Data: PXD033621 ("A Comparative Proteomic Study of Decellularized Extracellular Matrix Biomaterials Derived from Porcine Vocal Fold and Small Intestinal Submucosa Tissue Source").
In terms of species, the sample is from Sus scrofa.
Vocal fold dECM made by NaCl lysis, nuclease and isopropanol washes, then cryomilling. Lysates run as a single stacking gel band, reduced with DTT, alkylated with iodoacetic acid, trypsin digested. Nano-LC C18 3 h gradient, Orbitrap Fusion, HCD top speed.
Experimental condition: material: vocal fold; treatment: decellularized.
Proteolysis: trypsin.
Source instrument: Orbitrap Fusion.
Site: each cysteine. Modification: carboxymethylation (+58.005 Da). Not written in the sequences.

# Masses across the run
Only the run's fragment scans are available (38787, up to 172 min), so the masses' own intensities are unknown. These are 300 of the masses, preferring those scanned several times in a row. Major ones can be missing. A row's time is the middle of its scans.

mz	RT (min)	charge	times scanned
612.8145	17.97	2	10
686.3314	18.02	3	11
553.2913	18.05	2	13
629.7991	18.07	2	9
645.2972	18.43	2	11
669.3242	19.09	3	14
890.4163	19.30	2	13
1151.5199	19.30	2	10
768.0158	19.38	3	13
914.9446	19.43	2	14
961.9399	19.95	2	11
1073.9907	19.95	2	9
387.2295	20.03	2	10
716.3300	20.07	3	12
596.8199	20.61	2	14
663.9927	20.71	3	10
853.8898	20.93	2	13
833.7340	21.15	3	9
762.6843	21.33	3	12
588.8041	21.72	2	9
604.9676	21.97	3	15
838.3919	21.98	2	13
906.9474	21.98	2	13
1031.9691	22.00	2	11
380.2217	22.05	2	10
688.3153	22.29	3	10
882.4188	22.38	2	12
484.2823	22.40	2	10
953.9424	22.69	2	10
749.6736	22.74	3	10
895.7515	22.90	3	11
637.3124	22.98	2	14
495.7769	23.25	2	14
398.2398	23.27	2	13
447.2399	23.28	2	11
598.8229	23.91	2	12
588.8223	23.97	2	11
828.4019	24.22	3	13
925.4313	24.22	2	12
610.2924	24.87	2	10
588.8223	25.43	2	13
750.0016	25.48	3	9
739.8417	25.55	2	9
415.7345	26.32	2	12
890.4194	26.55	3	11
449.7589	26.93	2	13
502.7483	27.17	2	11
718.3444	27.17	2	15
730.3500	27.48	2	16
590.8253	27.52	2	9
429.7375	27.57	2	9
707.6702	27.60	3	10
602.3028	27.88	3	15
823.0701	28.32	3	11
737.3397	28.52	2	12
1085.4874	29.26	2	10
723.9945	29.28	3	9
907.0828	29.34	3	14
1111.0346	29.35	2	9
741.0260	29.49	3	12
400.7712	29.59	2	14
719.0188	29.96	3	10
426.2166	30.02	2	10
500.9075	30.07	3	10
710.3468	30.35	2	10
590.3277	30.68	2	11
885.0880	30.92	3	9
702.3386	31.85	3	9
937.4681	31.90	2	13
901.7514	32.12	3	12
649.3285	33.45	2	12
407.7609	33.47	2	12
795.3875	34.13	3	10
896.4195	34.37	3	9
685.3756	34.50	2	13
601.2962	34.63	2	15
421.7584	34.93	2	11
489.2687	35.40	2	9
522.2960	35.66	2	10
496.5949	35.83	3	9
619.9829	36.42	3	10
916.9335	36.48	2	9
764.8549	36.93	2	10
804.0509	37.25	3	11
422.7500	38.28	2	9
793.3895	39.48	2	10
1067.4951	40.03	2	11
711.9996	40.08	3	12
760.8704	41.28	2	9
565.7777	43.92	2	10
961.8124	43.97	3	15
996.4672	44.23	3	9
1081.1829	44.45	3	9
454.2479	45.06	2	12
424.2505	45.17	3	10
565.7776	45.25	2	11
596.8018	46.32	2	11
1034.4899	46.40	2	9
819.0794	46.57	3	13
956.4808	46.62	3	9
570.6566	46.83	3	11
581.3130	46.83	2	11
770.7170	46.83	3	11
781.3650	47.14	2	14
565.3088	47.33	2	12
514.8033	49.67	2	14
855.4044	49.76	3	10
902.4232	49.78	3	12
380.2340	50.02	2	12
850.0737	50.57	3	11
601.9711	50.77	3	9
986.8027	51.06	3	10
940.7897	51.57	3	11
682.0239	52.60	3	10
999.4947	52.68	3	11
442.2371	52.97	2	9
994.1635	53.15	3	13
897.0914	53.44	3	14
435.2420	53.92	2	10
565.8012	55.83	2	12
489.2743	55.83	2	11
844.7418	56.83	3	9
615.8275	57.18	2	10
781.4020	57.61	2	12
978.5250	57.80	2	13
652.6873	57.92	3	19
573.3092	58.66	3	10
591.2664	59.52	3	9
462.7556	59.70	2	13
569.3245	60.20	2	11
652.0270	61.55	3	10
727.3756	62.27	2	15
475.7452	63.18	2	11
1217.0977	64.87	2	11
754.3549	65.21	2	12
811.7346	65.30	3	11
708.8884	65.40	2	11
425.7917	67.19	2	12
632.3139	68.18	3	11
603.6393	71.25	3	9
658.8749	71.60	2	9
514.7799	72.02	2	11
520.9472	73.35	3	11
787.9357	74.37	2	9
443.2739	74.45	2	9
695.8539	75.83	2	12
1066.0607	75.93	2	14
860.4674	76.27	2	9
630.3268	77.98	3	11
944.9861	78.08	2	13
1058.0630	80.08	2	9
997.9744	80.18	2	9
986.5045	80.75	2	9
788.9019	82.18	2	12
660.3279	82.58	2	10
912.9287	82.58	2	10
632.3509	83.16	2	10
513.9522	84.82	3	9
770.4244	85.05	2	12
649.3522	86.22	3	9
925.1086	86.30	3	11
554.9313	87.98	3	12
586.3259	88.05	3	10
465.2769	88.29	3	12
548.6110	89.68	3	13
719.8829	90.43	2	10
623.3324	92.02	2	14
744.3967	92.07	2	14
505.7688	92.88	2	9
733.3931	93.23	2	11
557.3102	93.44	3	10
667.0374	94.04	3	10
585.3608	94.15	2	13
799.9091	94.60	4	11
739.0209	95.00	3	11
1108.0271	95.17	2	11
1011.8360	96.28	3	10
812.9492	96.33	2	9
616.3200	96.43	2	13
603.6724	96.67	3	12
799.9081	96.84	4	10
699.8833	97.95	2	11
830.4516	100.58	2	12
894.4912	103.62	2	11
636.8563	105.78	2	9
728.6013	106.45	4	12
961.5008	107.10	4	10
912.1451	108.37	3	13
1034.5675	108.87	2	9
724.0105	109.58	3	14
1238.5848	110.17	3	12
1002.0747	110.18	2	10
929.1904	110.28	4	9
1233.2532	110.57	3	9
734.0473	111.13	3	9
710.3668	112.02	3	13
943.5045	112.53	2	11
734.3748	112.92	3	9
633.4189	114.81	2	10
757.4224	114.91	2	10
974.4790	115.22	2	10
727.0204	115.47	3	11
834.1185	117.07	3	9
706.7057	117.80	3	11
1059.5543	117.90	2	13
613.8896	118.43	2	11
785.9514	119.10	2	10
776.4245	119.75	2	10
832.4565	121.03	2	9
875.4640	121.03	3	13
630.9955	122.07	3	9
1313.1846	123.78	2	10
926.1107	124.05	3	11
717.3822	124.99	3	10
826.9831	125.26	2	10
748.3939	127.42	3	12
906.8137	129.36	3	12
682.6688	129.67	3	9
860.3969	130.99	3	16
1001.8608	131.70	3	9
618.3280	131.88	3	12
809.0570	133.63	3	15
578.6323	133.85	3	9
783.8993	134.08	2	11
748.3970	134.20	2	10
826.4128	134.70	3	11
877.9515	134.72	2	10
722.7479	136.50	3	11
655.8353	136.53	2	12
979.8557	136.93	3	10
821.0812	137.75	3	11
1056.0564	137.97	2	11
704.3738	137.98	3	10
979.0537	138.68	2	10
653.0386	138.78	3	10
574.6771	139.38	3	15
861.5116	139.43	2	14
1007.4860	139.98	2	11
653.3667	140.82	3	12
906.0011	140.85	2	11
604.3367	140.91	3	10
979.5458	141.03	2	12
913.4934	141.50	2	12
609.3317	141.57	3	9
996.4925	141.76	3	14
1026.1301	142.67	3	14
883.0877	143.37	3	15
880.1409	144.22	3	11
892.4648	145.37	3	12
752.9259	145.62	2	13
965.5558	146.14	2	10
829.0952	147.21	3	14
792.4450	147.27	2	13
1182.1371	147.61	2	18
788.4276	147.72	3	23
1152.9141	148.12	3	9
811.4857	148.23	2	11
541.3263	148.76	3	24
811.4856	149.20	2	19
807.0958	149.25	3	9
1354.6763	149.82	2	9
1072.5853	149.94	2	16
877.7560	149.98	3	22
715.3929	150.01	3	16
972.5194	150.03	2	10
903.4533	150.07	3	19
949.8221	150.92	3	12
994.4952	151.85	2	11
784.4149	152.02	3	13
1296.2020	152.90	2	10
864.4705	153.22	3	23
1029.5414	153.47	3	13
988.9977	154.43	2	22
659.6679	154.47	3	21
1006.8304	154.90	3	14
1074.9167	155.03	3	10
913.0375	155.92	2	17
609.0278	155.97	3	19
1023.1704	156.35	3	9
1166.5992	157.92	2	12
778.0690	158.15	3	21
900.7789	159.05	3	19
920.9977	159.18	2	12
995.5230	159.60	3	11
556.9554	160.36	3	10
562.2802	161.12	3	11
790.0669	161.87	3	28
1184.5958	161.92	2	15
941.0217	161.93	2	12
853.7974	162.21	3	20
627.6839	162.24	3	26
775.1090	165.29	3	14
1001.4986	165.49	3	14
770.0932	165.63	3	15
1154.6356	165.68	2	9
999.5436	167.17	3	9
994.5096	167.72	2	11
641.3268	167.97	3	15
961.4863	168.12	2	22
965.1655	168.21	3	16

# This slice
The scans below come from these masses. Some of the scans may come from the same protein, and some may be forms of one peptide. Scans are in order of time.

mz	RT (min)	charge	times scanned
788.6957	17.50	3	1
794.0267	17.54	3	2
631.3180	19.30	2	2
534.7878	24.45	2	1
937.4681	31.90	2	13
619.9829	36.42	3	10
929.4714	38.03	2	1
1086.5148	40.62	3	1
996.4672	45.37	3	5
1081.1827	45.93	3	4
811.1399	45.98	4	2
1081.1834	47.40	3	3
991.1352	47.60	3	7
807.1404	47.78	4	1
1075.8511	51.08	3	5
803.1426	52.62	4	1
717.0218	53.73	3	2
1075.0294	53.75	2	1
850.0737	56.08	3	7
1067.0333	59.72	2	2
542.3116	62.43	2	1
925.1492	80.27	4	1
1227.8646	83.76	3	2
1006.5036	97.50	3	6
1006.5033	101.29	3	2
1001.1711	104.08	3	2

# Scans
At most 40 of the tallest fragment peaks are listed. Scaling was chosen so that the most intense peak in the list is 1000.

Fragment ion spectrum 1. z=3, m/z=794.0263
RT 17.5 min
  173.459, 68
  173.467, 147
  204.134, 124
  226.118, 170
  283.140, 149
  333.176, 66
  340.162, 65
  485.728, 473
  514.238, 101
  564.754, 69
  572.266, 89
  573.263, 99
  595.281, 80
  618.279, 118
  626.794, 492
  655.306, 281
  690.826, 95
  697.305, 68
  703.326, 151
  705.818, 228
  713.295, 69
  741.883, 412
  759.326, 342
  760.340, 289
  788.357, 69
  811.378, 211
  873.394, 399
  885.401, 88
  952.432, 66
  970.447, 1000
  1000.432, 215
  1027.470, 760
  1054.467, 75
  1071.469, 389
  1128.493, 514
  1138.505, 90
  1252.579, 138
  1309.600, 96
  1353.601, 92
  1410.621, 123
Fragment assignments: y2 at 204.134, int PQ at 226.118, int GPQ at 283.140, y3 at 333.176, int GPQG at 340.162, y10 2+ at 485.728, y11 2+ at 514.238, b13 2+ at 564.754, b6 at 573.263, y13-NH3 2+ at 618.279, y13 2+ at 626.794, y14 2+ at 655.306, y15 2+ at 690.826, b16-NH3 2+ at 697.305, y7 at 703.326, b16 2+ at 705.818, b8 at 759.326, y8 at 760.340, parent-NH3 3+ at 788.357, y18 2+ at 811.378, y9 at 873.394, y10-H2O at 952.432, y10 at 970.447, b11 at 1000.432, y11 at 1027.470, b12 at 1071.469, b13 at 1128.493, y12-NH3 at 1138.505, y13 at 1252.579, y14 at 1309.600, b15 at 1353.601, b16 at 1410.621
Likeliest peptide: GESGNKGEP(ox)GAAGPQGPP(ox)GPSGEEGK [low, 40%]; alternatively none of these [low, 60%]
From: Collagen type I alpha 2 chain (COL1A2, A0A8W4FM91), if the peptide is right

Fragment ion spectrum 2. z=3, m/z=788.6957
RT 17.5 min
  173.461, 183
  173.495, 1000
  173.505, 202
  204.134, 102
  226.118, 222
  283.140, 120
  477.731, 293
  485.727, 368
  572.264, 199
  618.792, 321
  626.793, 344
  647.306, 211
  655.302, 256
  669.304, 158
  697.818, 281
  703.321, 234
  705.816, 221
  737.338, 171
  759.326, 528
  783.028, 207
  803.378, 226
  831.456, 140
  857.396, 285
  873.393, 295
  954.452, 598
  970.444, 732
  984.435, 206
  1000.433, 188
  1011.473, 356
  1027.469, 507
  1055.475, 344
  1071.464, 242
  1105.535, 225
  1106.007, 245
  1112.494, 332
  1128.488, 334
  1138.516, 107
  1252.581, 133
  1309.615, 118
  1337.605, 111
Fragment assignments: y2 at 204.134, int PQ at 226.118, int GPQ at 283.140, y10 2+ at 485.727, y13 2+ at 626.793, y14 2+ at 655.302, b15 2+ at 669.304, b16 2+ at 697.818, y7 at 703.321, b17-H2O 2+ at 737.338, b8 at 759.326, y18 2+ at 803.378, y9 at 873.393, y10 at 970.444, b11 at 984.435, y11 at 1027.469, b12 at 1055.475, b13 at 1112.494, y13 at 1252.581, a15 at 1309.615, b15 at 1337.605
Likeliest peptide: GESGNKGEPGAAGPQGPP(ox)GPSGEEGK [very low, 35%]; alternatively none of these [medium, 65%]
From: Collagen type I alpha 2 chain (COL1A2, A0A8W4FM91), if the peptide is right

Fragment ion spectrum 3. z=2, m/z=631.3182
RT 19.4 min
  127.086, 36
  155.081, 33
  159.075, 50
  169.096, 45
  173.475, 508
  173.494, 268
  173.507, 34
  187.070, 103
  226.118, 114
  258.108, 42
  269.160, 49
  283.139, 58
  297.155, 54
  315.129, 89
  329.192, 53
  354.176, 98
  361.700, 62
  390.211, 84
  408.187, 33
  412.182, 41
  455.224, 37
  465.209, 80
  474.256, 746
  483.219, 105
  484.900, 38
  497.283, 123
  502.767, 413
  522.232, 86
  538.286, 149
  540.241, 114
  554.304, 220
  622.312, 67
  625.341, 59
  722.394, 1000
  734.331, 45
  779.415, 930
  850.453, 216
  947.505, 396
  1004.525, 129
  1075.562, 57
Fragment assignments: int GP-CO at 127.086, int GP at 155.081, a2 at 159.075, int PA at 169.096, b2 at 187.070, int AGP at 226.118, b3 at 258.108, int GPAG at 283.139, int AGPA at 297.155, b4 at 315.129, y3 at 329.192, y8 2+ at 361.700, y9 2+ at 390.211, b5 at 412.182, a6 at 455.224, b6-H2O at 465.209, y11 2+ at 474.256, b6 at 483.219, y5 at 497.283, y12 2+ at 502.767, b7-H2O at 522.232, y13 2+ at 538.286, b7 at 540.241, y6 at 554.304, parent-H2O 2+ at 622.312, y7 at 625.341, y8 at 722.394, y9 at 779.415, y10 at 850.453, y11 at 947.505, y12 at 1004.525, y13 at 1075.562
Likeliest peptide: GEAGPAGPAGPAGPR [high, 99%]
From: Collagen type I alpha 2 chain (COL1A2, A0A8W4FM91)

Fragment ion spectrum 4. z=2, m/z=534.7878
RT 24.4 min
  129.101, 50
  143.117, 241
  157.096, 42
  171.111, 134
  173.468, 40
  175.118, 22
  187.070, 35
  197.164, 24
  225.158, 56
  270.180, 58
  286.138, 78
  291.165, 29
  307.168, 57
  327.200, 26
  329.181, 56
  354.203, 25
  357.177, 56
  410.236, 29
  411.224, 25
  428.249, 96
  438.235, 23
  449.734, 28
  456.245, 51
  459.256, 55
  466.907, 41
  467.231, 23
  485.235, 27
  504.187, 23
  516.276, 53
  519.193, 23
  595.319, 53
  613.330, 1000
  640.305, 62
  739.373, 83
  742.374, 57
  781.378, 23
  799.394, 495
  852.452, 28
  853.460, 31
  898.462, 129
Fragment assignments: y1-H2O at 129.101, a2 at 143.117, int VG at 157.096, b2 at 171.111, int GE at 187.070, b3 at 270.180, int VGE at 286.138, y3 at 291.165, y7 2+ at 307.168, b4 at 327.200, b5-H2O at 438.235, y10 2+ at 449.734, b5 at 456.245, y5 at 459.256, y6 at 516.276, y7-H2O at 595.319, y7 at 613.330, y8 at 742.374, y9-H2O at 781.378, y9 at 799.394, y10 at 898.462
Likeliest peptide: GLVGEPGPAGSK [high, 99%]
From: Collagen type I alpha 2 chain (COL1A2, A0A8W4FM91)
Probable second peptide in the scan: NTIVTSYNR [z=2] - y1 at 175.118, b3 at 329.181, b4 at 428.249, y5 at 640.305, y6 at 739.373, y7 at 852.452

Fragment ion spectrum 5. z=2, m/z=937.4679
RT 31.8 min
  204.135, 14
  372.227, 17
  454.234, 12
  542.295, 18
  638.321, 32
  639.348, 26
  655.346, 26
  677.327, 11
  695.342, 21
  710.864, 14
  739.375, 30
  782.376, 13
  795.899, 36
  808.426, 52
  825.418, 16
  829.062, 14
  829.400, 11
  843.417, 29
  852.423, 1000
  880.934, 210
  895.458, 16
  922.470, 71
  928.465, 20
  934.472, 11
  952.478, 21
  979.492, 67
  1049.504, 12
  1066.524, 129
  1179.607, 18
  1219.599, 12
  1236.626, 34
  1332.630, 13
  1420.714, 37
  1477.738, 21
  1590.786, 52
Fragment assignments: y2 at 204.135, y4 at 372.227, b5 at 454.234, y6 at 542.295, b7 at 638.321, y7 at 655.346, b8-H2O at 677.327, b8 at 695.342, y16 2+ at 710.864, y17 2+ at 739.375, y18 2+ at 795.899, b9 at 808.426, y9 at 825.418, y19-H2O 2+ at 843.417, y19 2+ at 852.423, y20 2+ at 880.934, b10 at 895.458, y10 at 922.470, parent-H2O 2+ at 928.465, b11-H2O at 934.472, b11 at 952.478, y11 at 979.492, y12-NH3 at 1049.504, y12 at 1066.524, y13 at 1179.607, b14 at 1219.599, y14 at 1236.626, y16 at 1420.714, y17 at 1477.738, y18 at 1590.786
Likeliest peptide: IGP(ox)P(ox)GPSGISGPP(ox)GP(ox)P(ox)GPAGK [medium, 75%]; alternatively none of these [very low, 25%]
From: Collagen type I alpha 2 chain (COL1A2, A0A8W4FM91), if the peptide is right

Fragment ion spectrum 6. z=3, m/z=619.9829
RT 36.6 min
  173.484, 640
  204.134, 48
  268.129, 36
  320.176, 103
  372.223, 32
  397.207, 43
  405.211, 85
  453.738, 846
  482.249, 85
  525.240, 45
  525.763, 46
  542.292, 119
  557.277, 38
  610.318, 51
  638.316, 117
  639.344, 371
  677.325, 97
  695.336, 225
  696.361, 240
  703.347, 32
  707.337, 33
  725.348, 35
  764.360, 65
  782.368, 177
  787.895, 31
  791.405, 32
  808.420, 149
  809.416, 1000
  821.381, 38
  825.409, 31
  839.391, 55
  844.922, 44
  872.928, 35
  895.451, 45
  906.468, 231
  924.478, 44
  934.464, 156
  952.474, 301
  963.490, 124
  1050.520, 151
Fragment assignments: y2 at 204.134, int P(ox)GP at 268.129, y7 2+ at 320.176, y4 at 372.223, b4 at 397.207, y9 2+ at 405.211, y10 2+ at 453.738, y11 2+ at 482.249, y12 2+ at 525.763, y6 at 542.292, a7 at 610.318, b7 at 638.316, y7 at 639.344, b8-H2O at 677.325, b8 at 695.336, y8 at 696.361, y18 2+ at 787.895, b9 at 808.420, y9 at 809.416, y20 2+ at 872.928, b10 at 895.451, y10 at 906.468, a11 at 924.478, b11-H2O at 934.464, b11 at 952.474, y11 at 963.490, y12 at 1050.520
Likeliest peptide: IGP(ox)P(ox)GPSGISGPP(ox)GPP(ox)GPAGK [medium, 65%]; alternatively none of these [very low, 35%]
From: Collagen type I alpha 2 chain (COL1A2, A0A8W4FM91), if the peptide is right

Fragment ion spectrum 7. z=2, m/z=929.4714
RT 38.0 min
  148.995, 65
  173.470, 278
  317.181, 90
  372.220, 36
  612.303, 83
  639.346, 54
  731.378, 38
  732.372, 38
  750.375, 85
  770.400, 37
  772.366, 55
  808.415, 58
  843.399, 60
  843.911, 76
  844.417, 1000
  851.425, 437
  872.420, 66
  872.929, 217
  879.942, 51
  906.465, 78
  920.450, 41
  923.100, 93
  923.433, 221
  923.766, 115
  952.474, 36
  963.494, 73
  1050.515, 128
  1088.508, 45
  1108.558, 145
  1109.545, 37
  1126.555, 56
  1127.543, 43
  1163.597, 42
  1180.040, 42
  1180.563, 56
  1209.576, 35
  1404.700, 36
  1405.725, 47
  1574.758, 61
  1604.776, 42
Fragment assignments: y4 at 372.220, y7 at 639.346, y17 2+ at 731.378, b9 at 808.415, y19 2+ at 844.417, y20 2+ at 872.929, y10 at 906.465, parent-H2O 2+ at 920.450, b11 at 952.474, y11 at 963.494, y12 at 1050.515, y13 at 1163.597, y16 at 1404.700, y18 at 1574.758
Likeliest peptide: IGP(ox)P(ox)GPSGISGPP(ox)GPP(ox)GPAGK [medium, 65%]; alternatively none of these [very low, 35%]
From: Collagen type I alpha 2 chain (COL1A2, A0A8W4FM91), if the peptide is right

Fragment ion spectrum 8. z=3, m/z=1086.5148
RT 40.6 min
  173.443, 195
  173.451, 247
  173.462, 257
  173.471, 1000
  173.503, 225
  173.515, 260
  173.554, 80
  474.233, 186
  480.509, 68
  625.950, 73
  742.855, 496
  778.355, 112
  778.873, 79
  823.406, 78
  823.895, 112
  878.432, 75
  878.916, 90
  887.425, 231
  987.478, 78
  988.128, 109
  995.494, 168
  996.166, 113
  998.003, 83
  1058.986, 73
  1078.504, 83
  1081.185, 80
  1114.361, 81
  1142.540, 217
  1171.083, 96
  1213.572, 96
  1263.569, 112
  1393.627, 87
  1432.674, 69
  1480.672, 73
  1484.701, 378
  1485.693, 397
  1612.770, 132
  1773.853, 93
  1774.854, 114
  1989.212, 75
Fragment assignments: y4 at 474.233, y16 2+ at 742.855, b18 2+ at 823.406, b20-H2O 2+ at 878.432, b20-NH3 2+ at 878.916, b20 2+ at 887.425, y22 2+ at 998.003, b25-NH3 2+ at 1078.504, y12 at 1142.540, y13 at 1213.572, b14 at 1263.569, y16 at 1484.701, y16 M+1 at 1485.693, y18 at 1612.770, b20 at 1773.853, b20 M+1 at 1774.854
Likeliest peptide: GPSGPP(ox)GPDGNKGEP(ox)GVLGAP(ox)GTAGPSGP(ox)SGLP(ox)GER [very low, 15%]; alternatively GPSGPP(ox)GPDGNKGEP(ox)GVLGAP(ox)GTAGP(ox)SGPSGLP(ox)GER [very low, 15%]; alternatively none of these [medium, 70%]
The peaks do not settle the modification site.
From: Collagen type I alpha 2 chain (COL1A2, A0A8W4FM91), if the peptide is right

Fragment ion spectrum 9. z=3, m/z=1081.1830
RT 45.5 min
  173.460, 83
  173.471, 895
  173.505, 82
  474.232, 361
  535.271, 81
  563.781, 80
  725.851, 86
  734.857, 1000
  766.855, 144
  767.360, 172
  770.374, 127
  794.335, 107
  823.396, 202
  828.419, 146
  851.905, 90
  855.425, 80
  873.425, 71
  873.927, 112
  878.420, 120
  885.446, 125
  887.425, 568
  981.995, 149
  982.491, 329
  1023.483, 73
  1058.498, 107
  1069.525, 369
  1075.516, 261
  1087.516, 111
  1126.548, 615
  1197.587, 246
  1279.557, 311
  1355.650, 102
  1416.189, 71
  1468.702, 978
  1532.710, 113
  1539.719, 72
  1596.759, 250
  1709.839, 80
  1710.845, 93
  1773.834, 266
Fragment assignments: y4 at 474.232, y11 2+ at 535.271, y12 2+ at 563.781, y16-H2O 2+ at 725.851, y16 2+ at 734.857, b17 2+ at 766.855, b17 2+ M+1 at 767.360, y17 2+ at 770.374, b9 at 794.335, b18 2+ at 823.396, y8 at 828.419, b19 2+ at 851.905, y19 2+ at 855.425, b20-H2O 2+ at 878.420, y9 at 885.446, b20 2+ at 887.425, y22 2+ at 981.995, y22 2+ M+1 at 982.491, b24 2+ at 1058.498, y11 at 1069.525, parent-NH3 3+ at 1075.516, y12 at 1126.548, y13 at 1197.587, b14 at 1279.557, y15 at 1355.650, y16 at 1468.702, b17 at 1532.710, y17 at 1539.719, y18 at 1596.759, y19 at 1709.839, y19 M+1 at 1710.845, b20 at 1773.834
Likeliest peptide: GPSGP(ox)P(ox)GPDGNKGEPGVLGAP(ox)GTAGPSGPSGLP(ox)GER [very low, 10%]; alternatively GPSGPP(ox)GP(ox)DGNKGEPGVLGAP(ox)GTAGPSGPSGLP(ox)GER [very low, 10%]; alternatively GP(ox)SGPP(ox)GPDGNKGEPGVLGAP(ox)GTAGPSGPSGLP(ox)GER [very low, 10%]; alternatively none of these [medium, 70%]
The peaks do not settle the modification site.
From: Collagen type I alpha 2 chain (COL1A2, A0A8W4FM91), if the peptide is right

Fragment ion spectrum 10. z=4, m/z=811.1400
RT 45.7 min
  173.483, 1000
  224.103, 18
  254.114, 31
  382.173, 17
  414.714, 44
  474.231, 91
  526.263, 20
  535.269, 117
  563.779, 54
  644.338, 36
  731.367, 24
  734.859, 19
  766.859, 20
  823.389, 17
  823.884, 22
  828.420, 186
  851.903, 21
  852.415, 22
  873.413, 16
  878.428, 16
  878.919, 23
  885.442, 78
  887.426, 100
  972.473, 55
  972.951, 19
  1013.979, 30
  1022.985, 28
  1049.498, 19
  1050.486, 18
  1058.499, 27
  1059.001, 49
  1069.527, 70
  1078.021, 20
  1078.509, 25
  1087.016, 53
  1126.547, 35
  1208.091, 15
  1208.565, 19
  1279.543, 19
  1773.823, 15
Fragment assignments: b3-H2O at 224.103, y8 2+ at 414.714, y4 at 474.231, y11-H2O 2+ at 526.263, y11 2+ at 535.269, y12 2+ at 563.779, y6 at 644.338, y7 at 731.367, y16 2+ at 734.859, b17 2+ at 766.859, b18 2+ at 823.389, b18 2+ M+1 at 823.884, y8 at 828.420, b19 2+ at 851.903, b20-H2O 2+ at 878.428, b20-NH3 2+ at 878.919, y9 at 885.442, b20 2+ at 887.426, y10 at 972.473, b23-H2O 2+ at 1013.979, b23 2+ at 1022.985, b24-H2O 2+ at 1049.498, b24 2+ at 1058.499, b24 2+ M+1 at 1059.001, y11 at 1069.527, b25-H2O 2+ at 1078.021, b25-NH3 2+ at 1078.509, b25 2+ at 1087.016, y12 at 1126.547, b20 at 1773.823
Likeliest peptide: GPSGPP(ox)GPDGNKGEP(ox)GVLGAP(ox)GTAGPSGPSGLP(ox)GER [very low, 15%]; alternatively GPSGP(ox)P(ox)GPDGNKGEPGVLGAP(ox)GTAGPSGPSGLP(ox)GER [very low, 10%]; alternatively GPSGPP(ox)GP(ox)DGNKGEPGVLGAP(ox)GTAGPSGPSGLP(ox)GER [very low, 10%]; alternatively none of these [medium, 65%]
The peaks do not settle the modification site.
From: Collagen type I alpha 2 chain (COL1A2, A0A8W4FM91), if the peptide is right

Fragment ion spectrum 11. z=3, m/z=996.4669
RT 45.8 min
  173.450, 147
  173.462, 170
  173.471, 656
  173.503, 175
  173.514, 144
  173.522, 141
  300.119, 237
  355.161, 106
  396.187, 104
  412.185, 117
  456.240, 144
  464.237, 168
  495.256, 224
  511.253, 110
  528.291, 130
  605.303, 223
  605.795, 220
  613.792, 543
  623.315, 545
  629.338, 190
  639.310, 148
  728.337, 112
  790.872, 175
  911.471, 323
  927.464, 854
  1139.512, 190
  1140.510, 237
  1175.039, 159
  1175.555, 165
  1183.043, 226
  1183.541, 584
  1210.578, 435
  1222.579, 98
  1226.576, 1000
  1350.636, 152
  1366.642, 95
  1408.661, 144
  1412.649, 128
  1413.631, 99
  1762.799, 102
Fragment assignments: int GEP(ox) at 300.119, int PAGE at 355.161, b5 at 396.187, y10 2+ at 464.237, b6 at 495.256, y6 at 528.291, b8-H2O at 605.303, y13 2+ at 613.792, b8 at 623.315, y7 at 629.338, y17 2+ at 790.872, y10 at 927.464, y25 2+ at 1183.043, y25 2+ M+1 at 1183.541, b14 at 1222.579, y13 at 1226.576, b15 at 1350.636, y31-NH3 2+ at 1408.661, y15 at 1412.649
Likeliest peptide: GPP(ox)GAVGAP(ox)GPQGFQGPAGEP(ox)GEP(ox)GQTGPAGAR [very low, 35%]; alternatively none of these [medium, 65%]
From: Collagen type I alpha 2 chain (COL1A2, A0A8W4FM91), if the peptide is right

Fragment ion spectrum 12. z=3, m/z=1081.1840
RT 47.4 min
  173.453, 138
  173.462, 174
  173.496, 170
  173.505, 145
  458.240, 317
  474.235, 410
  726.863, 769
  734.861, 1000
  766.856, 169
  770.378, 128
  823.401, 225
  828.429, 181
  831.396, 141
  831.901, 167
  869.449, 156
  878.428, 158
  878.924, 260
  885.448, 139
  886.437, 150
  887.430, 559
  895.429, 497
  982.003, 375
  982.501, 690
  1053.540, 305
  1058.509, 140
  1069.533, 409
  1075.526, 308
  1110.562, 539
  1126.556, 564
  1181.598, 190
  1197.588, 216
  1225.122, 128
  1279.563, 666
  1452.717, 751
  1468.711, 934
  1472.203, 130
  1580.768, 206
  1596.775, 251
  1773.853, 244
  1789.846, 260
Fragment assignments: y4 at 474.235, y16 2+ at 734.861, b17 2+ at 766.856, y17 2+ at 770.378, b18 2+ at 823.401, y8 at 828.429, b20-H2O 2+ at 878.428, b20-NH3 2+ at 878.924, y9 at 885.448, b20 2+ at 887.430, y22 2+ at 982.003, y22 2+ M+1 at 982.501, b24 2+ at 1058.509, y11 at 1069.533, y12 at 1126.556, y13 at 1197.588, b14 at 1279.563, y16 at 1468.711, y18 at 1596.775, b20 at 1773.853
Likeliest peptide: GPSGP(ox)P(ox)GPDGNKGEPGVLGAP(ox)GTAGPSGPSGLP(ox)GER [very low, 15%]; alternatively GPSGPP(ox)GP(ox)DGNKGEPGVLGAP(ox)GTAGPSGPSGLP(ox)GER [very low, 15%]; alternatively GP(ox)SGPP(ox)GPDGNKGEPGVLGAP(ox)GTAGPSGPSGLP(ox)GER [very low, 5%]; alternatively none of these [medium, 65%]
The peaks do not settle the modification site.
From: Collagen type I alpha 2 chain (COL1A2, A0A8W4FM91), if the peptide is right

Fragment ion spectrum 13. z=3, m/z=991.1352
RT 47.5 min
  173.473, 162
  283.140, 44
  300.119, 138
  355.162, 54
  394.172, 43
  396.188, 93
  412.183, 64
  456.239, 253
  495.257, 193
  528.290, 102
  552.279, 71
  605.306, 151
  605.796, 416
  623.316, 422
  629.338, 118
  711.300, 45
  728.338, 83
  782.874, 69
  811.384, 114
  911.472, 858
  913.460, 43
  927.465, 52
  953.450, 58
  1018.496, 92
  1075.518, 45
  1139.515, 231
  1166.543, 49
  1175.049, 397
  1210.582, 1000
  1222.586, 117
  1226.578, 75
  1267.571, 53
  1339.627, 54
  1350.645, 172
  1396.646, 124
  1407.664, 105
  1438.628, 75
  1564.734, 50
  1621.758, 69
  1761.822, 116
Fragment assignments: int GPQ at 283.140, int GEP(ox) at 300.119, int PAGE at 355.162, b5 at 396.188, int EPGQ at 412.183, y10 2+ at 456.239, b6 at 495.257, y6 at 528.290, b7 at 552.279, b8-H2O at 605.306, y13 2+ at 605.796, b8 at 623.316, y7 at 629.338, y17 2+ at 782.874, y18 2+ at 811.384, y10 at 911.472, b12 at 1018.496, b13 at 1075.518, y25-NH3 2+ at 1166.543, y25 2+ at 1175.049, y13 at 1210.582, b14 at 1222.586, y14 at 1339.627, b15 at 1350.645, y15 at 1396.646, b16 at 1407.664, y17 at 1564.734, y18 at 1621.758, b20 at 1761.822
Likeliest peptide: GPP(ox)GAVGAP(ox)GPQGFQGPAGEP(ox)GEPGQTGPAGAR [very low, 35%]; alternatively none of these [medium, 65%]
From: Collagen type I alpha 2 chain (COL1A2, A0A8W4FM91), if the peptide is right

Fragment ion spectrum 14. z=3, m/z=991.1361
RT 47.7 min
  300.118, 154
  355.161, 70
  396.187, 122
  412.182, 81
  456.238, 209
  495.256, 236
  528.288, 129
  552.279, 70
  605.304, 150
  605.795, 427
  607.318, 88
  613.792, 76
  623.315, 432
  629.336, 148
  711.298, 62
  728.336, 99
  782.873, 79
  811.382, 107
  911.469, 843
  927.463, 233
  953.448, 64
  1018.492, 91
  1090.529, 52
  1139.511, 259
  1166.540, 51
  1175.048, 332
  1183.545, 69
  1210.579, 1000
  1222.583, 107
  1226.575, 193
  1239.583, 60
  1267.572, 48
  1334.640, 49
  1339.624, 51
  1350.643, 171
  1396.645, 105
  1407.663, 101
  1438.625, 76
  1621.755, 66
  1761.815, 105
Fragment assignments: int GEP(ox) at 300.118, int PAGE at 355.161, b5 at 396.187, int EPGQ at 412.182, y10 2+ at 456.238, b6 at 495.256, y6 at 528.288, b7 at 552.279, b8-H2O at 605.304, y13 2+ at 605.795, b8 at 623.315, y7 at 629.336, y17 2+ at 782.873, y18 2+ at 811.382, y10 at 911.469, b12 at 1018.492, y25-NH3 2+ at 1166.540, y25 2+ at 1175.048, y13 at 1210.579, b14 at 1222.583, y14 at 1339.624, b15 at 1350.643, y15 at 1396.645, b16 at 1407.663, y18 at 1621.755, b20 at 1761.815
Likeliest peptide: GPP(ox)GAVGAP(ox)GPQGFQGPAGEP(ox)GEPGQTGPAGAR [very low, 35%]; alternatively none of these [medium, 65%]
From: Collagen type I alpha 2 chain (COL1A2, A0A8W4FM91), if the peptide is right

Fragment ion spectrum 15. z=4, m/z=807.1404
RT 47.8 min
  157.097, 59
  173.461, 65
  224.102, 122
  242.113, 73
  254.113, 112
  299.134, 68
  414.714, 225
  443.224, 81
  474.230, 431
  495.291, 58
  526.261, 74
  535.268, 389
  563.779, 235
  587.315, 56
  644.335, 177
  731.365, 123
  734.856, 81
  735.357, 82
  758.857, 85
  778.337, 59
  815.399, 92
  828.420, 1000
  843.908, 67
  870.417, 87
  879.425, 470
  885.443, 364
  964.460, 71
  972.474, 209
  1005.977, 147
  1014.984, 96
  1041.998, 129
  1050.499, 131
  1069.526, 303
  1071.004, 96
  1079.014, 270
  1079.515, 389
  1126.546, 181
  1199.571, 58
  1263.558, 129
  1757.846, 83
Fragment assignments: int GV at 157.097, b3-H2O at 224.102, b3 at 242.113, b4 at 299.134, y8 2+ at 414.714, y9 2+ at 443.224, y4 at 474.230, int PGVLGA at 495.291, y11-H2O 2+ at 526.261, y11 2+ at 535.268, y12 2+ at 563.779, y5 at 587.315, y6 at 644.335, y7 at 731.365, y16 2+ at 734.856, y16 2+ M+1 at 735.357, b17 2+ at 758.857, b9 at 778.337, b18 2+ at 815.399, y8 at 828.420, b19 2+ at 843.908, b20-H2O 2+ at 870.417, b20 2+ at 879.425, y9 at 885.443, b22 2+ at 964.460, y10 at 972.474, b23-H2O 2+ at 1005.977, b23 2+ at 1014.984, b24-NH3 2+ at 1041.998, b24 2+ at 1050.499, y11 at 1069.526, b25 2+ at 1079.014, b25 2+ M+1 at 1079.515, y12 at 1126.546, b28 2+ at 1199.571, b14 at 1263.558, b20 at 1757.846
Likeliest peptide: GPSGPP(ox)GPDGNKGEPGVLGAP(ox)GTAGPSGPSGLP(ox)GER [low, 60%]; alternatively none of these [low, 40%]
From: Collagen type I alpha 2 chain (COL1A2, A0A8W4FM91), if the peptide is right

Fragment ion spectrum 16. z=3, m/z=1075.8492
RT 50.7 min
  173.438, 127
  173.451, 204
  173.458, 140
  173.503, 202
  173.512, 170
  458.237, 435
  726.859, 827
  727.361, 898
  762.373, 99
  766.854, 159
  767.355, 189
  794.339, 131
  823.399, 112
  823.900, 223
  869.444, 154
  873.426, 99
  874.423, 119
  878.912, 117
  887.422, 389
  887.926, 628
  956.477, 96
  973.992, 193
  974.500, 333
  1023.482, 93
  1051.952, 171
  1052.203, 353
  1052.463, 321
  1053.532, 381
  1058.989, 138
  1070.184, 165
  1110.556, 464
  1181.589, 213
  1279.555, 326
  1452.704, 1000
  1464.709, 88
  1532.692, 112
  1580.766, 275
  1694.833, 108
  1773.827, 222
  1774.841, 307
Fragment assignments: y4 at 458.237, y16 2+ at 726.859, y16 2+ M+1 at 727.361, y17 2+ at 762.373, b17 2+ at 766.854, b17 2+ M+1 at 767.355, b9 at 794.339, b18 2+ at 823.399, b18 2+ M+1 at 823.900, y9 at 869.444, b20-NH3 2+ at 878.912, b20 2+ at 887.422, b20 2+ M+1 at 887.926, y10 at 956.477, y22 2+ at 973.992, y22 2+ M+1 at 974.500, y11 at 1053.532, parent-NH3 3+ at 1070.184, y12 at 1110.556, y13 at 1181.589, b14 at 1279.555, y16 at 1452.704, b17 at 1532.692, y18 at 1580.766, b20 at 1773.827, b20 M+1 at 1774.841
Likeliest peptide: GPSGP(ox)P(ox)GPDGNKGEPGVLGAP(ox)GTAGPSGPSGLPGER [very low, 10%]; alternatively GPSGPP(ox)GP(ox)DGNKGEPGVLGAP(ox)GTAGPSGPSGLPGER [very low, 10%]; alternatively GP(ox)SGPP(ox)GPDGNKGEPGVLGAP(ox)GTAGPSGPSGLPGER [very low, 10%]; alternatively none of these [medium, 70%]
The peaks do not settle the modification site.
From: Collagen type I alpha 2 chain (COL1A2, A0A8W4FM91), if the peptide is right

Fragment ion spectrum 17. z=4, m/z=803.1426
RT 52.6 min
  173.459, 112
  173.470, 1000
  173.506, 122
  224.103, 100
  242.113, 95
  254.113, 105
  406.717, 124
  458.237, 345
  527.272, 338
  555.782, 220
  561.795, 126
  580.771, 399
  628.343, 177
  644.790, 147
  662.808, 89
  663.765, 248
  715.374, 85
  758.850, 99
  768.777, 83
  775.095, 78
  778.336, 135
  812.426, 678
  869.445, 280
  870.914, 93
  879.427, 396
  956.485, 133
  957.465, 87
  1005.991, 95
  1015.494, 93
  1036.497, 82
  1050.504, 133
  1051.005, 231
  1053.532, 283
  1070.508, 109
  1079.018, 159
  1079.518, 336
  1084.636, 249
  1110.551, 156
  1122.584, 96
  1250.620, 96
Fragment assignments: b3-H2O at 224.103, b3 at 242.113, y8 2+ at 406.717, y4 at 458.237, y11 2+ at 527.272, y12 2+ at 555.782, y6 at 628.343, y7 at 715.374, b17 2+ at 758.850, b9 at 778.336, y8 at 812.426, y9 at 869.445, b20-NH3 2+ at 870.914, b20 2+ at 879.427, y10 at 956.485, y11-NH3 at 1036.497, b24 2+ at 1050.504, b24 2+ M+1 at 1051.005, y11 at 1053.532, b25-NH3 2+ at 1070.508, b25 2+ at 1079.018, b25 2+ M+1 at 1079.518, y12 at 1110.551
Likeliest peptide: GPSGPP(ox)GPDGNKGEPGVLGAP(ox)GTAGPSGPSGLPGER [very low, 25%]; alternatively GPSGPPGPDGNKGEP(ox)GVLGAP(ox)GTAGPSGPSGLPGER [very low, 10%]; alternatively none of these [medium, 65%]
The peaks do not settle the modification site.
From: Collagen type I alpha 2 chain (COL1A2, A0A8W4FM91), if the peptide is right

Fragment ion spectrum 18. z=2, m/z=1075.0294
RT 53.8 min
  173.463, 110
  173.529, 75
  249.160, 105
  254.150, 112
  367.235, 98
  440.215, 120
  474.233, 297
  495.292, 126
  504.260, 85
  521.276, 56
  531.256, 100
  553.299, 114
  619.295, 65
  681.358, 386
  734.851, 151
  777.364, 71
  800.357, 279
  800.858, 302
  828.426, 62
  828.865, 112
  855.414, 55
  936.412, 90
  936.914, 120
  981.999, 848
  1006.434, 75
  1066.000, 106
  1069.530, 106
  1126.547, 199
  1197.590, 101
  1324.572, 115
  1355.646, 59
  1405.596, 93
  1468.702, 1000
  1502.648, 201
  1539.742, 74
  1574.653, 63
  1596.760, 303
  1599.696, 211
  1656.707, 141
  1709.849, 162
Fragment assignments: int PGV at 254.150, int PGVL at 367.235, b5 at 440.215, y4 at 474.233, int PGVLGA at 495.292, b6 at 553.299, b8 at 681.358, y16 2+ at 734.851, y8 at 828.426, y22 2+ at 981.999, y11 at 1069.530, y12 at 1126.547, y13 at 1197.590, y15 at 1355.646, y16 at 1468.702, y17 at 1539.742, y18 at 1596.760, y19 at 1709.849
Likeliest peptide: GEPGVLGAP(ox)GTAGPSGPSGLP(ox)GER [low, 40%]; alternatively none of these [low, 60%]
From: Collagen type I alpha 2 chain (COL1A2, A0A8W4FM91), if the peptide is right

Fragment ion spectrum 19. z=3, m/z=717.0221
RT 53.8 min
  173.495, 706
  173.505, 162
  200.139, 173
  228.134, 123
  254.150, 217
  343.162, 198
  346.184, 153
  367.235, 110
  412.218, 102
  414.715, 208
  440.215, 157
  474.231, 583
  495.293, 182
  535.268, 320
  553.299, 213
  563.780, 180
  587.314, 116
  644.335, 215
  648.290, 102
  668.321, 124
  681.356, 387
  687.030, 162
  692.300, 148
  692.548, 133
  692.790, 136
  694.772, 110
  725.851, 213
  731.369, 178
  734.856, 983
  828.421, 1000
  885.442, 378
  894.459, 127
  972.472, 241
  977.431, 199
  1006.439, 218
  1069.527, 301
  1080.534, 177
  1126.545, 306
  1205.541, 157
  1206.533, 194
Fragment assignments: int PGV at 254.150, int AP(ox)GT at 343.162, int PGVL at 367.235, a5 at 412.218, y8 2+ at 414.715, b5 at 440.215, y4 at 474.231, int PGVLGA at 495.293, y11 2+ at 535.268, b6 at 553.299, y12 2+ at 563.780, y5 at 587.314, y6 at 644.335, b8 at 681.356, y16-H2O 2+ at 725.851, y7 at 731.369, y16 2+ at 734.856, y8 at 828.421, y9 at 885.442, y10 at 972.472, y11 at 1069.527, b13 at 1080.534, y12 at 1126.545
Likeliest peptide: GEPGVLGAP(ox)GTAGPSGPSGLP(ox)GER [medium, 70%]; alternatively none of these [very low, 30%]
From: Collagen type I alpha 2 chain (COL1A2, A0A8W4FM91), if the peptide is right

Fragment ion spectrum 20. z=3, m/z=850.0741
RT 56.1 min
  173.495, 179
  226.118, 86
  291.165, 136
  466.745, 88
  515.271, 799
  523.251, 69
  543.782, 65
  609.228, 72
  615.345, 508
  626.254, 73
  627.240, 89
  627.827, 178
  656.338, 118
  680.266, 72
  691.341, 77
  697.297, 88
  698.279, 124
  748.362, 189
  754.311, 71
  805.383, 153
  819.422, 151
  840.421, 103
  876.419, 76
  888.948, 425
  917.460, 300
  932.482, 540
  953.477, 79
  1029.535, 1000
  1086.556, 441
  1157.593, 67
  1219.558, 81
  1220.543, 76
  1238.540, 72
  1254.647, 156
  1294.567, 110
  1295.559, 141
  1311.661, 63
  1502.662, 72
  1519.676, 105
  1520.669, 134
Fragment assignments: none
Likeliest peptide: no peptide assigned

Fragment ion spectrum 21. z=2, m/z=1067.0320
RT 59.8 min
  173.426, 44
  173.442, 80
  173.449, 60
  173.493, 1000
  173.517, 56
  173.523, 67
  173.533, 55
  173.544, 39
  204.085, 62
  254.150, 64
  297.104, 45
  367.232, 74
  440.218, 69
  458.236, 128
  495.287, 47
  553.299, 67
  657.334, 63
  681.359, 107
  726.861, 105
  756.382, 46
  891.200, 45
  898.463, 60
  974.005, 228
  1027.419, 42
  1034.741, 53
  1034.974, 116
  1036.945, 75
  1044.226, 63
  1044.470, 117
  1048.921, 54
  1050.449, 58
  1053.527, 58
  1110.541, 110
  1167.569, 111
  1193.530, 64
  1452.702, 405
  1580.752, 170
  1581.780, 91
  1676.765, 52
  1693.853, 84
Fragment assignments: int PGV at 254.150, int PGVL at 367.232, b5 at 440.218, y4 at 458.236, b6 at 553.299, b8 at 681.359, y16 2+ at 726.861, y22 2+ at 974.005, y11 at 1053.527, y12 at 1110.541, y16 at 1452.702, y18 at 1580.752, y19 at 1693.853
Likeliest peptide: GEPGVLGAP(ox)GTAGPSGPSGLPGER [very low, 35%]; alternatively none of these [medium, 65%]
From: Collagen type I alpha 2 chain (COL1A2, A0A8W4FM91), if the peptide is right

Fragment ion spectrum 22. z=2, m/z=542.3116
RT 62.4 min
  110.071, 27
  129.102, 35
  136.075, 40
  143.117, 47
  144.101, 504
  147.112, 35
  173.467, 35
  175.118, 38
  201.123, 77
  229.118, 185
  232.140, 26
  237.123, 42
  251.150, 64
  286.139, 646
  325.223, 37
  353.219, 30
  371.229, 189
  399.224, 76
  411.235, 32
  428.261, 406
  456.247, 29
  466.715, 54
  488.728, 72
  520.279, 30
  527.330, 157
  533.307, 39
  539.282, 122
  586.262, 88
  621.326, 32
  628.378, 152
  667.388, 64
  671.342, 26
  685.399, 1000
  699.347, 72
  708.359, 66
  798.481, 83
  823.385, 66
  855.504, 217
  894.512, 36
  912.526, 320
Fragment assignments: none
Likeliest peptide: unidentified

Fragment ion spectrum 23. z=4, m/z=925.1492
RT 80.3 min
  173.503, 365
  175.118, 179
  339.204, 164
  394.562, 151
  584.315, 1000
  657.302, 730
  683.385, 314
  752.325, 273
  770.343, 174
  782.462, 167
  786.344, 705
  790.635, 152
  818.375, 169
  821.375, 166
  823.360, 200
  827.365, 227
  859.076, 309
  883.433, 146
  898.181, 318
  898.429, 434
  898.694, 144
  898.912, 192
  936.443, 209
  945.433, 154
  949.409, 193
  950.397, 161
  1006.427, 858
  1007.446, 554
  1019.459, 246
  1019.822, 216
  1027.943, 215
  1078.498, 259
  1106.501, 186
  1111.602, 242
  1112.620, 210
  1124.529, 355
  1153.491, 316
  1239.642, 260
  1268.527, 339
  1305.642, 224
Fragment assignments: y1 at 175.118, y5 at 657.302, b9-H2O at 752.325, b9 at 770.343, y6 at 786.344, b10 at 827.365, y7 at 949.409, y8 at 1006.427, b13 at 1078.498, y9 at 1153.491, y10 at 1268.527
Likeliest peptide: GSQGSQGPAGPPGP(ox)P(ox)GPP(ox)GP(ox)P(ox)GPSGGGYDFGYEGDFYR [very low, 10%]; alternatively GSQGSQGPAGPPGP(ox)P(ox)GP(ox)P(ox)GPP(ox)GPSGGGYDFGYEGDFYR [very low, 10%]; alternatively GSQGSQGPAGPPGPP(ox)GP(ox)P(ox)GP(ox)P(ox)GPSGGGYDFGYEGDFYR [very low, 10%]; alternatively none of these [medium, 70%]
The peaks do not settle the modification site.
From: Collagen type I alpha 2 chain (COL1A2, A0A8W4FM91), if the peptide is right

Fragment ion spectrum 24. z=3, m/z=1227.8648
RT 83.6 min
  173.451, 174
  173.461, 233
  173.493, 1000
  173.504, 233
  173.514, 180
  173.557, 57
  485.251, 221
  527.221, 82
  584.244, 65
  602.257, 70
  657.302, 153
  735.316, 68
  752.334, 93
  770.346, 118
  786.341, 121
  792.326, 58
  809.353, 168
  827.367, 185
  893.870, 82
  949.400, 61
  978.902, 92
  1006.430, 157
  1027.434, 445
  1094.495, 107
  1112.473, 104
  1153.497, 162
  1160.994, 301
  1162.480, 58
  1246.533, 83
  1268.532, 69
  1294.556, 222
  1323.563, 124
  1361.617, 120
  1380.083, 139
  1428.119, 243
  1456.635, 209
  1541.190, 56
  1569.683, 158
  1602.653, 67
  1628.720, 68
Fragment assignments: y3 at 485.251, b6-H2O at 527.221, b7-H2O at 584.244, b7 at 602.257, y5 at 657.302, b9-H2O at 752.334, b9 at 770.346, y6 at 786.341, b10-H2O at 809.353, b10 at 827.367, y16 2+ at 893.870, y7 at 949.400, y18 2+ at 978.902, y8 at 1006.430, y19 2+ at 1027.434, b13 at 1094.495, y21 2+ at 1112.473, y9 at 1153.497, y22 2+ at 1160.994, y10 at 1268.532, y25 2+ at 1294.556, b16 at 1361.617, y28 2+ at 1428.119, y29 2+ at 1456.635, y14 at 1602.653, b19 at 1628.720
Likeliest peptide: GSQGSQGPAGP(ox)PGPP(ox)GPP(ox)GPP(ox)GPSGGGYDFGYEGDFYR [very low, 20%]; alternatively GSQGSQGPAGPP(ox)GP(ox)PGPP(ox)GPP(ox)GPSGGGYDFGYEGDFYR [very low, 20%]; alternatively none of these [low, 60%]
The peaks do not settle the modification site.
From: Collagen type I alpha 2 chain (COL1A2, A0A8W4FM91), if the peptide is right

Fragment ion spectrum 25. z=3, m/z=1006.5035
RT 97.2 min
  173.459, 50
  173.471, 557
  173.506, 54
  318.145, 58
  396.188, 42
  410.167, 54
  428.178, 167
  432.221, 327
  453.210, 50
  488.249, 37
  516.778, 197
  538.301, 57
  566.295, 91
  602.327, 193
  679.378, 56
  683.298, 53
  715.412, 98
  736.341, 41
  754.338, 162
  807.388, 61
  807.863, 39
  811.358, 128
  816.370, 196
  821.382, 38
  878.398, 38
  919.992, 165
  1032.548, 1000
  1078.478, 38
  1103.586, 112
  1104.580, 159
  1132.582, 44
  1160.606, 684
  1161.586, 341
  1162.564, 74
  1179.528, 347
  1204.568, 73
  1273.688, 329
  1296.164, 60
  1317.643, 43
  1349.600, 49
Fragment assignments: int P(ox)GF at 318.145, int P(ox)GPQ at 396.188, b5-H2O at 410.167, b5 at 428.178, y4 at 432.221, int P(ox)GPQG at 453.210, int P(ox)GFLG at 488.249, y10 2+ at 516.778, int P(ox)GPQGI at 566.295, y6 at 602.327, b8 at 683.298, y7 at 715.412, b9 at 754.338, b10 at 811.358, y19 2+ at 919.992, y10 at 1032.548, b13 at 1078.478, y11 at 1103.586, y24 2+ at 1132.582, y12 at 1160.606, b14 at 1179.528, y13 at 1273.688, b16 at 1349.600
Likeliest peptide: GPSGEPGTAGPP(ox)GTP(ox)GPQGILGAP(ox)GFLGLP(ox)GSR [very low, 35%]; alternatively none of these [medium, 65%]
From: Collagen type I alpha 2 chain (COL1A2, A0A8W4FM91), if the peptide is right

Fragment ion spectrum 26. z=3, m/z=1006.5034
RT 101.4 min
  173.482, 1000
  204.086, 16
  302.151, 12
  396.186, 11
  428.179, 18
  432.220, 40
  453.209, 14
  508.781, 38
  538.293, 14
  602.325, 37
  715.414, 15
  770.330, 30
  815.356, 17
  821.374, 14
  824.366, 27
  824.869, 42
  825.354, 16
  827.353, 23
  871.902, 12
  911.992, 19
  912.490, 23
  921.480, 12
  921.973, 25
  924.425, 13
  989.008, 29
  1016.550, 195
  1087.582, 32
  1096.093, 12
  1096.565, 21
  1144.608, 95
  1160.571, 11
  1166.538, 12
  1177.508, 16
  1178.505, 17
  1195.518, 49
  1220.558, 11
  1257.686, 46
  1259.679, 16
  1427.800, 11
Fragment assignments: int PGF at 302.151, int P(ox)GPQ at 396.186, b5 at 428.179, y4 at 432.220, int P(ox)GPQG at 453.209, y10 2+ at 508.781, y6 at 602.325, y7 at 715.414, b9 at 770.330, b10 at 827.353, y19 2+ at 911.992, y19 2+ M+1 at 912.490, y10 at 1016.550, y11 at 1087.582, y12 at 1144.608, b14-H2O at 1177.508, b14-H2O M+1 at 1178.505, b14 at 1195.518, y13 at 1257.686, y15 at 1427.800
Likeliest peptide: GPSGEP(ox)GTAGPP(ox)GTP(ox)GPQGILGAPGFLGLP(ox)GSR [very low, 35%]; alternatively none of these [medium, 65%]
From: Collagen type I alpha 2 chain (COL1A2, A0A8W4FM91), if the peptide is right

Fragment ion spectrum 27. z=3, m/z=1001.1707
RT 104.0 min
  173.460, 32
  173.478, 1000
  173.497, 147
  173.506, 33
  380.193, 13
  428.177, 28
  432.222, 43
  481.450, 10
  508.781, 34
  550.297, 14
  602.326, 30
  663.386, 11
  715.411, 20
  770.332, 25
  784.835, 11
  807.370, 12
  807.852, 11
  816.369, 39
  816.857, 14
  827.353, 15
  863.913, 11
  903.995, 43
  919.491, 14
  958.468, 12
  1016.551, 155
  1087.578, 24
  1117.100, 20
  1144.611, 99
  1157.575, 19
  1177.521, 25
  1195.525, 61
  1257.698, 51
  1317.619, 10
Fragment assignments: int PGPQ at 380.193, b5 at 428.177, y4 at 432.222, y10 2+ at 508.781, int PGPQGI at 550.297, y6 at 602.326, y7 at 715.411, b9 at 770.332, b10 at 827.353, y19 2+ at 903.995, y9 at 919.491, y10 at 1016.551, y11 at 1087.578, y12 at 1144.611, b14-H2O at 1177.521, b14 at 1195.525, y13 at 1257.698
Likeliest peptide: GPSGEP(ox)GTAGPP(ox)GTPGPQGILGAPGFLGLP(ox)GSR [very low, 35%]; alternatively none of these [medium, 65%]
From: Collagen type I alpha 2 chain (COL1A2, A0A8W4FM91), if the peptide is right

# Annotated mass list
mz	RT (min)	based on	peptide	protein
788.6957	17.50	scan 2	GESGNKGEPGAAGPQGPP(ox)GPSGEEGK (only a guess)	COL1A2, if the peptide is right
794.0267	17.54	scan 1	GESGNKGEP(ox)GAAGPQGPP(ox)GPSGEEGK (only a guess)	COL1A2, if the peptide is right
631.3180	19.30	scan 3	GEAGPAGPAGPAGPR	COL1A2
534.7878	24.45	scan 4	GLVGEPGPAGSK	COL1A2
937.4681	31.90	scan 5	IGP(ox)P(ox)GPSGISGPP(ox)GP(ox)P(ox)GPAGK (uncertain)	COL1A2, if the peptide is right
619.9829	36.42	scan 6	IGP(ox)P(ox)GPSGISGPP(ox)GPP(ox)GPAGK (uncertain)	COL1A2, if the peptide is right
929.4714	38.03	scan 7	IGP(ox)P(ox)GPSGISGPP(ox)GPP(ox)GPAGK (uncertain)	COL1A2, if the peptide is right
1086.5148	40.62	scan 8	GPSGPP(ox)GPDGNKGEP(ox)GVLGAP(ox)GTAGPSGP(ox)SGLP(ox)GER (only a guess)	COL1A2, if the peptide is right
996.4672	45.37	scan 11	GPP(ox)GAVGAP(ox)GPQGFQGPAGEP(ox)GEP(ox)GQTGPAGAR (only a guess)	COL1A2, if the peptide is right
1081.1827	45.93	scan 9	GPSGP(ox)P(ox)GPDGNKGEPGVLGAP(ox)GTAGPSGPSGLP(ox)GER (only a guess)	COL1A2, if the peptide is right
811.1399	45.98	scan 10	GPSGPP(ox)GPDGNKGEP(ox)GVLGAP(ox)GTAGPSGPSGLP(ox)GER (only a guess)	COL1A2, if the peptide is right
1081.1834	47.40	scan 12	GPSGP(ox)P(ox)GPDGNKGEPGVLGAP(ox)GTAGPSGPSGLP(ox)GER (only a guess)	COL1A2, if the peptide is right
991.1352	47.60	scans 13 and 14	GPP(ox)GAVGAP(ox)GPQGFQGPAGEP(ox)GEPGQTGPAGAR (only a guess)	COL1A2, if the peptide is right
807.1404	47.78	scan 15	GPSGPP(ox)GPDGNKGEPGVLGAP(ox)GTAGPSGPSGLP(ox)GER (uncertain)	COL1A2, if the peptide is right
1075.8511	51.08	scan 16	GPSGP(ox)P(ox)GPDGNKGEPGVLGAP(ox)GTAGPSGPSGLPGER (only a guess)	COL1A2, if the peptide is right
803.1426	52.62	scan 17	GPSGPP(ox)GPDGNKGEPGVLGAP(ox)GTAGPSGPSGLPGER (only a guess)	COL1A2, if the peptide is right
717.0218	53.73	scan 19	GEPGVLGAP(ox)GTAGPSGPSGLP(ox)GER (uncertain)	COL1A2, if the peptide is right
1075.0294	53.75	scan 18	GEPGVLGAP(ox)GTAGPSGPSGLP(ox)GER (only a guess)	COL1A2, if the peptide is right
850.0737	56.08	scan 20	no label	-
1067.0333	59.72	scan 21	GEPGVLGAP(ox)GTAGPSGPSGLPGER (only a guess)	COL1A2, if the peptide is right
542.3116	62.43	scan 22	no label	-
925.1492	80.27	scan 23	GSQGSQGPAGPPGP(ox)P(ox)GPP(ox)GP(ox)P(ox)GPSGGGYDFGYEGDFYR (only a guess)	COL1A2, if the peptide is right
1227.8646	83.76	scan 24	GSQGSQGPAGP(ox)PGPP(ox)GPP(ox)GPP(ox)GPSGGGYDFGYEGDFYR (only a guess)	COL1A2, if the peptide is right
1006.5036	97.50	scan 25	GPSGEPGTAGPP(ox)GTP(ox)GPQGILGAP(ox)GFLGLP(ox)GSR (only a guess)	COL1A2, if the peptide is right
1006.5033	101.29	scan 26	GPSGEP(ox)GTAGPP(ox)GTP(ox)GPQGILGAPGFLGLP(ox)GSR (only a guess)	COL1A2, if the peptide is right
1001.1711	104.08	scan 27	GPSGEP(ox)GTAGPP(ox)GTPGPQGILGAPGFLGLP(ox)GSR (only a guess)	COL1A2, if the peptide is right

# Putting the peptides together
- Scans 3 and 4: 2 peptides of Collagen type I alpha 2 chain (COL1A2, A0A8W4FM91). These scans cover residues 345-356 and 696-710 of its 1367 residues. Scans 1, 2, 5, 6, 7, 8, 9, 10, 11, 12, 13, 14, 15, 16, 17, 18, 19, 21, 23, 24, 25, 26 and 27 may belong here too.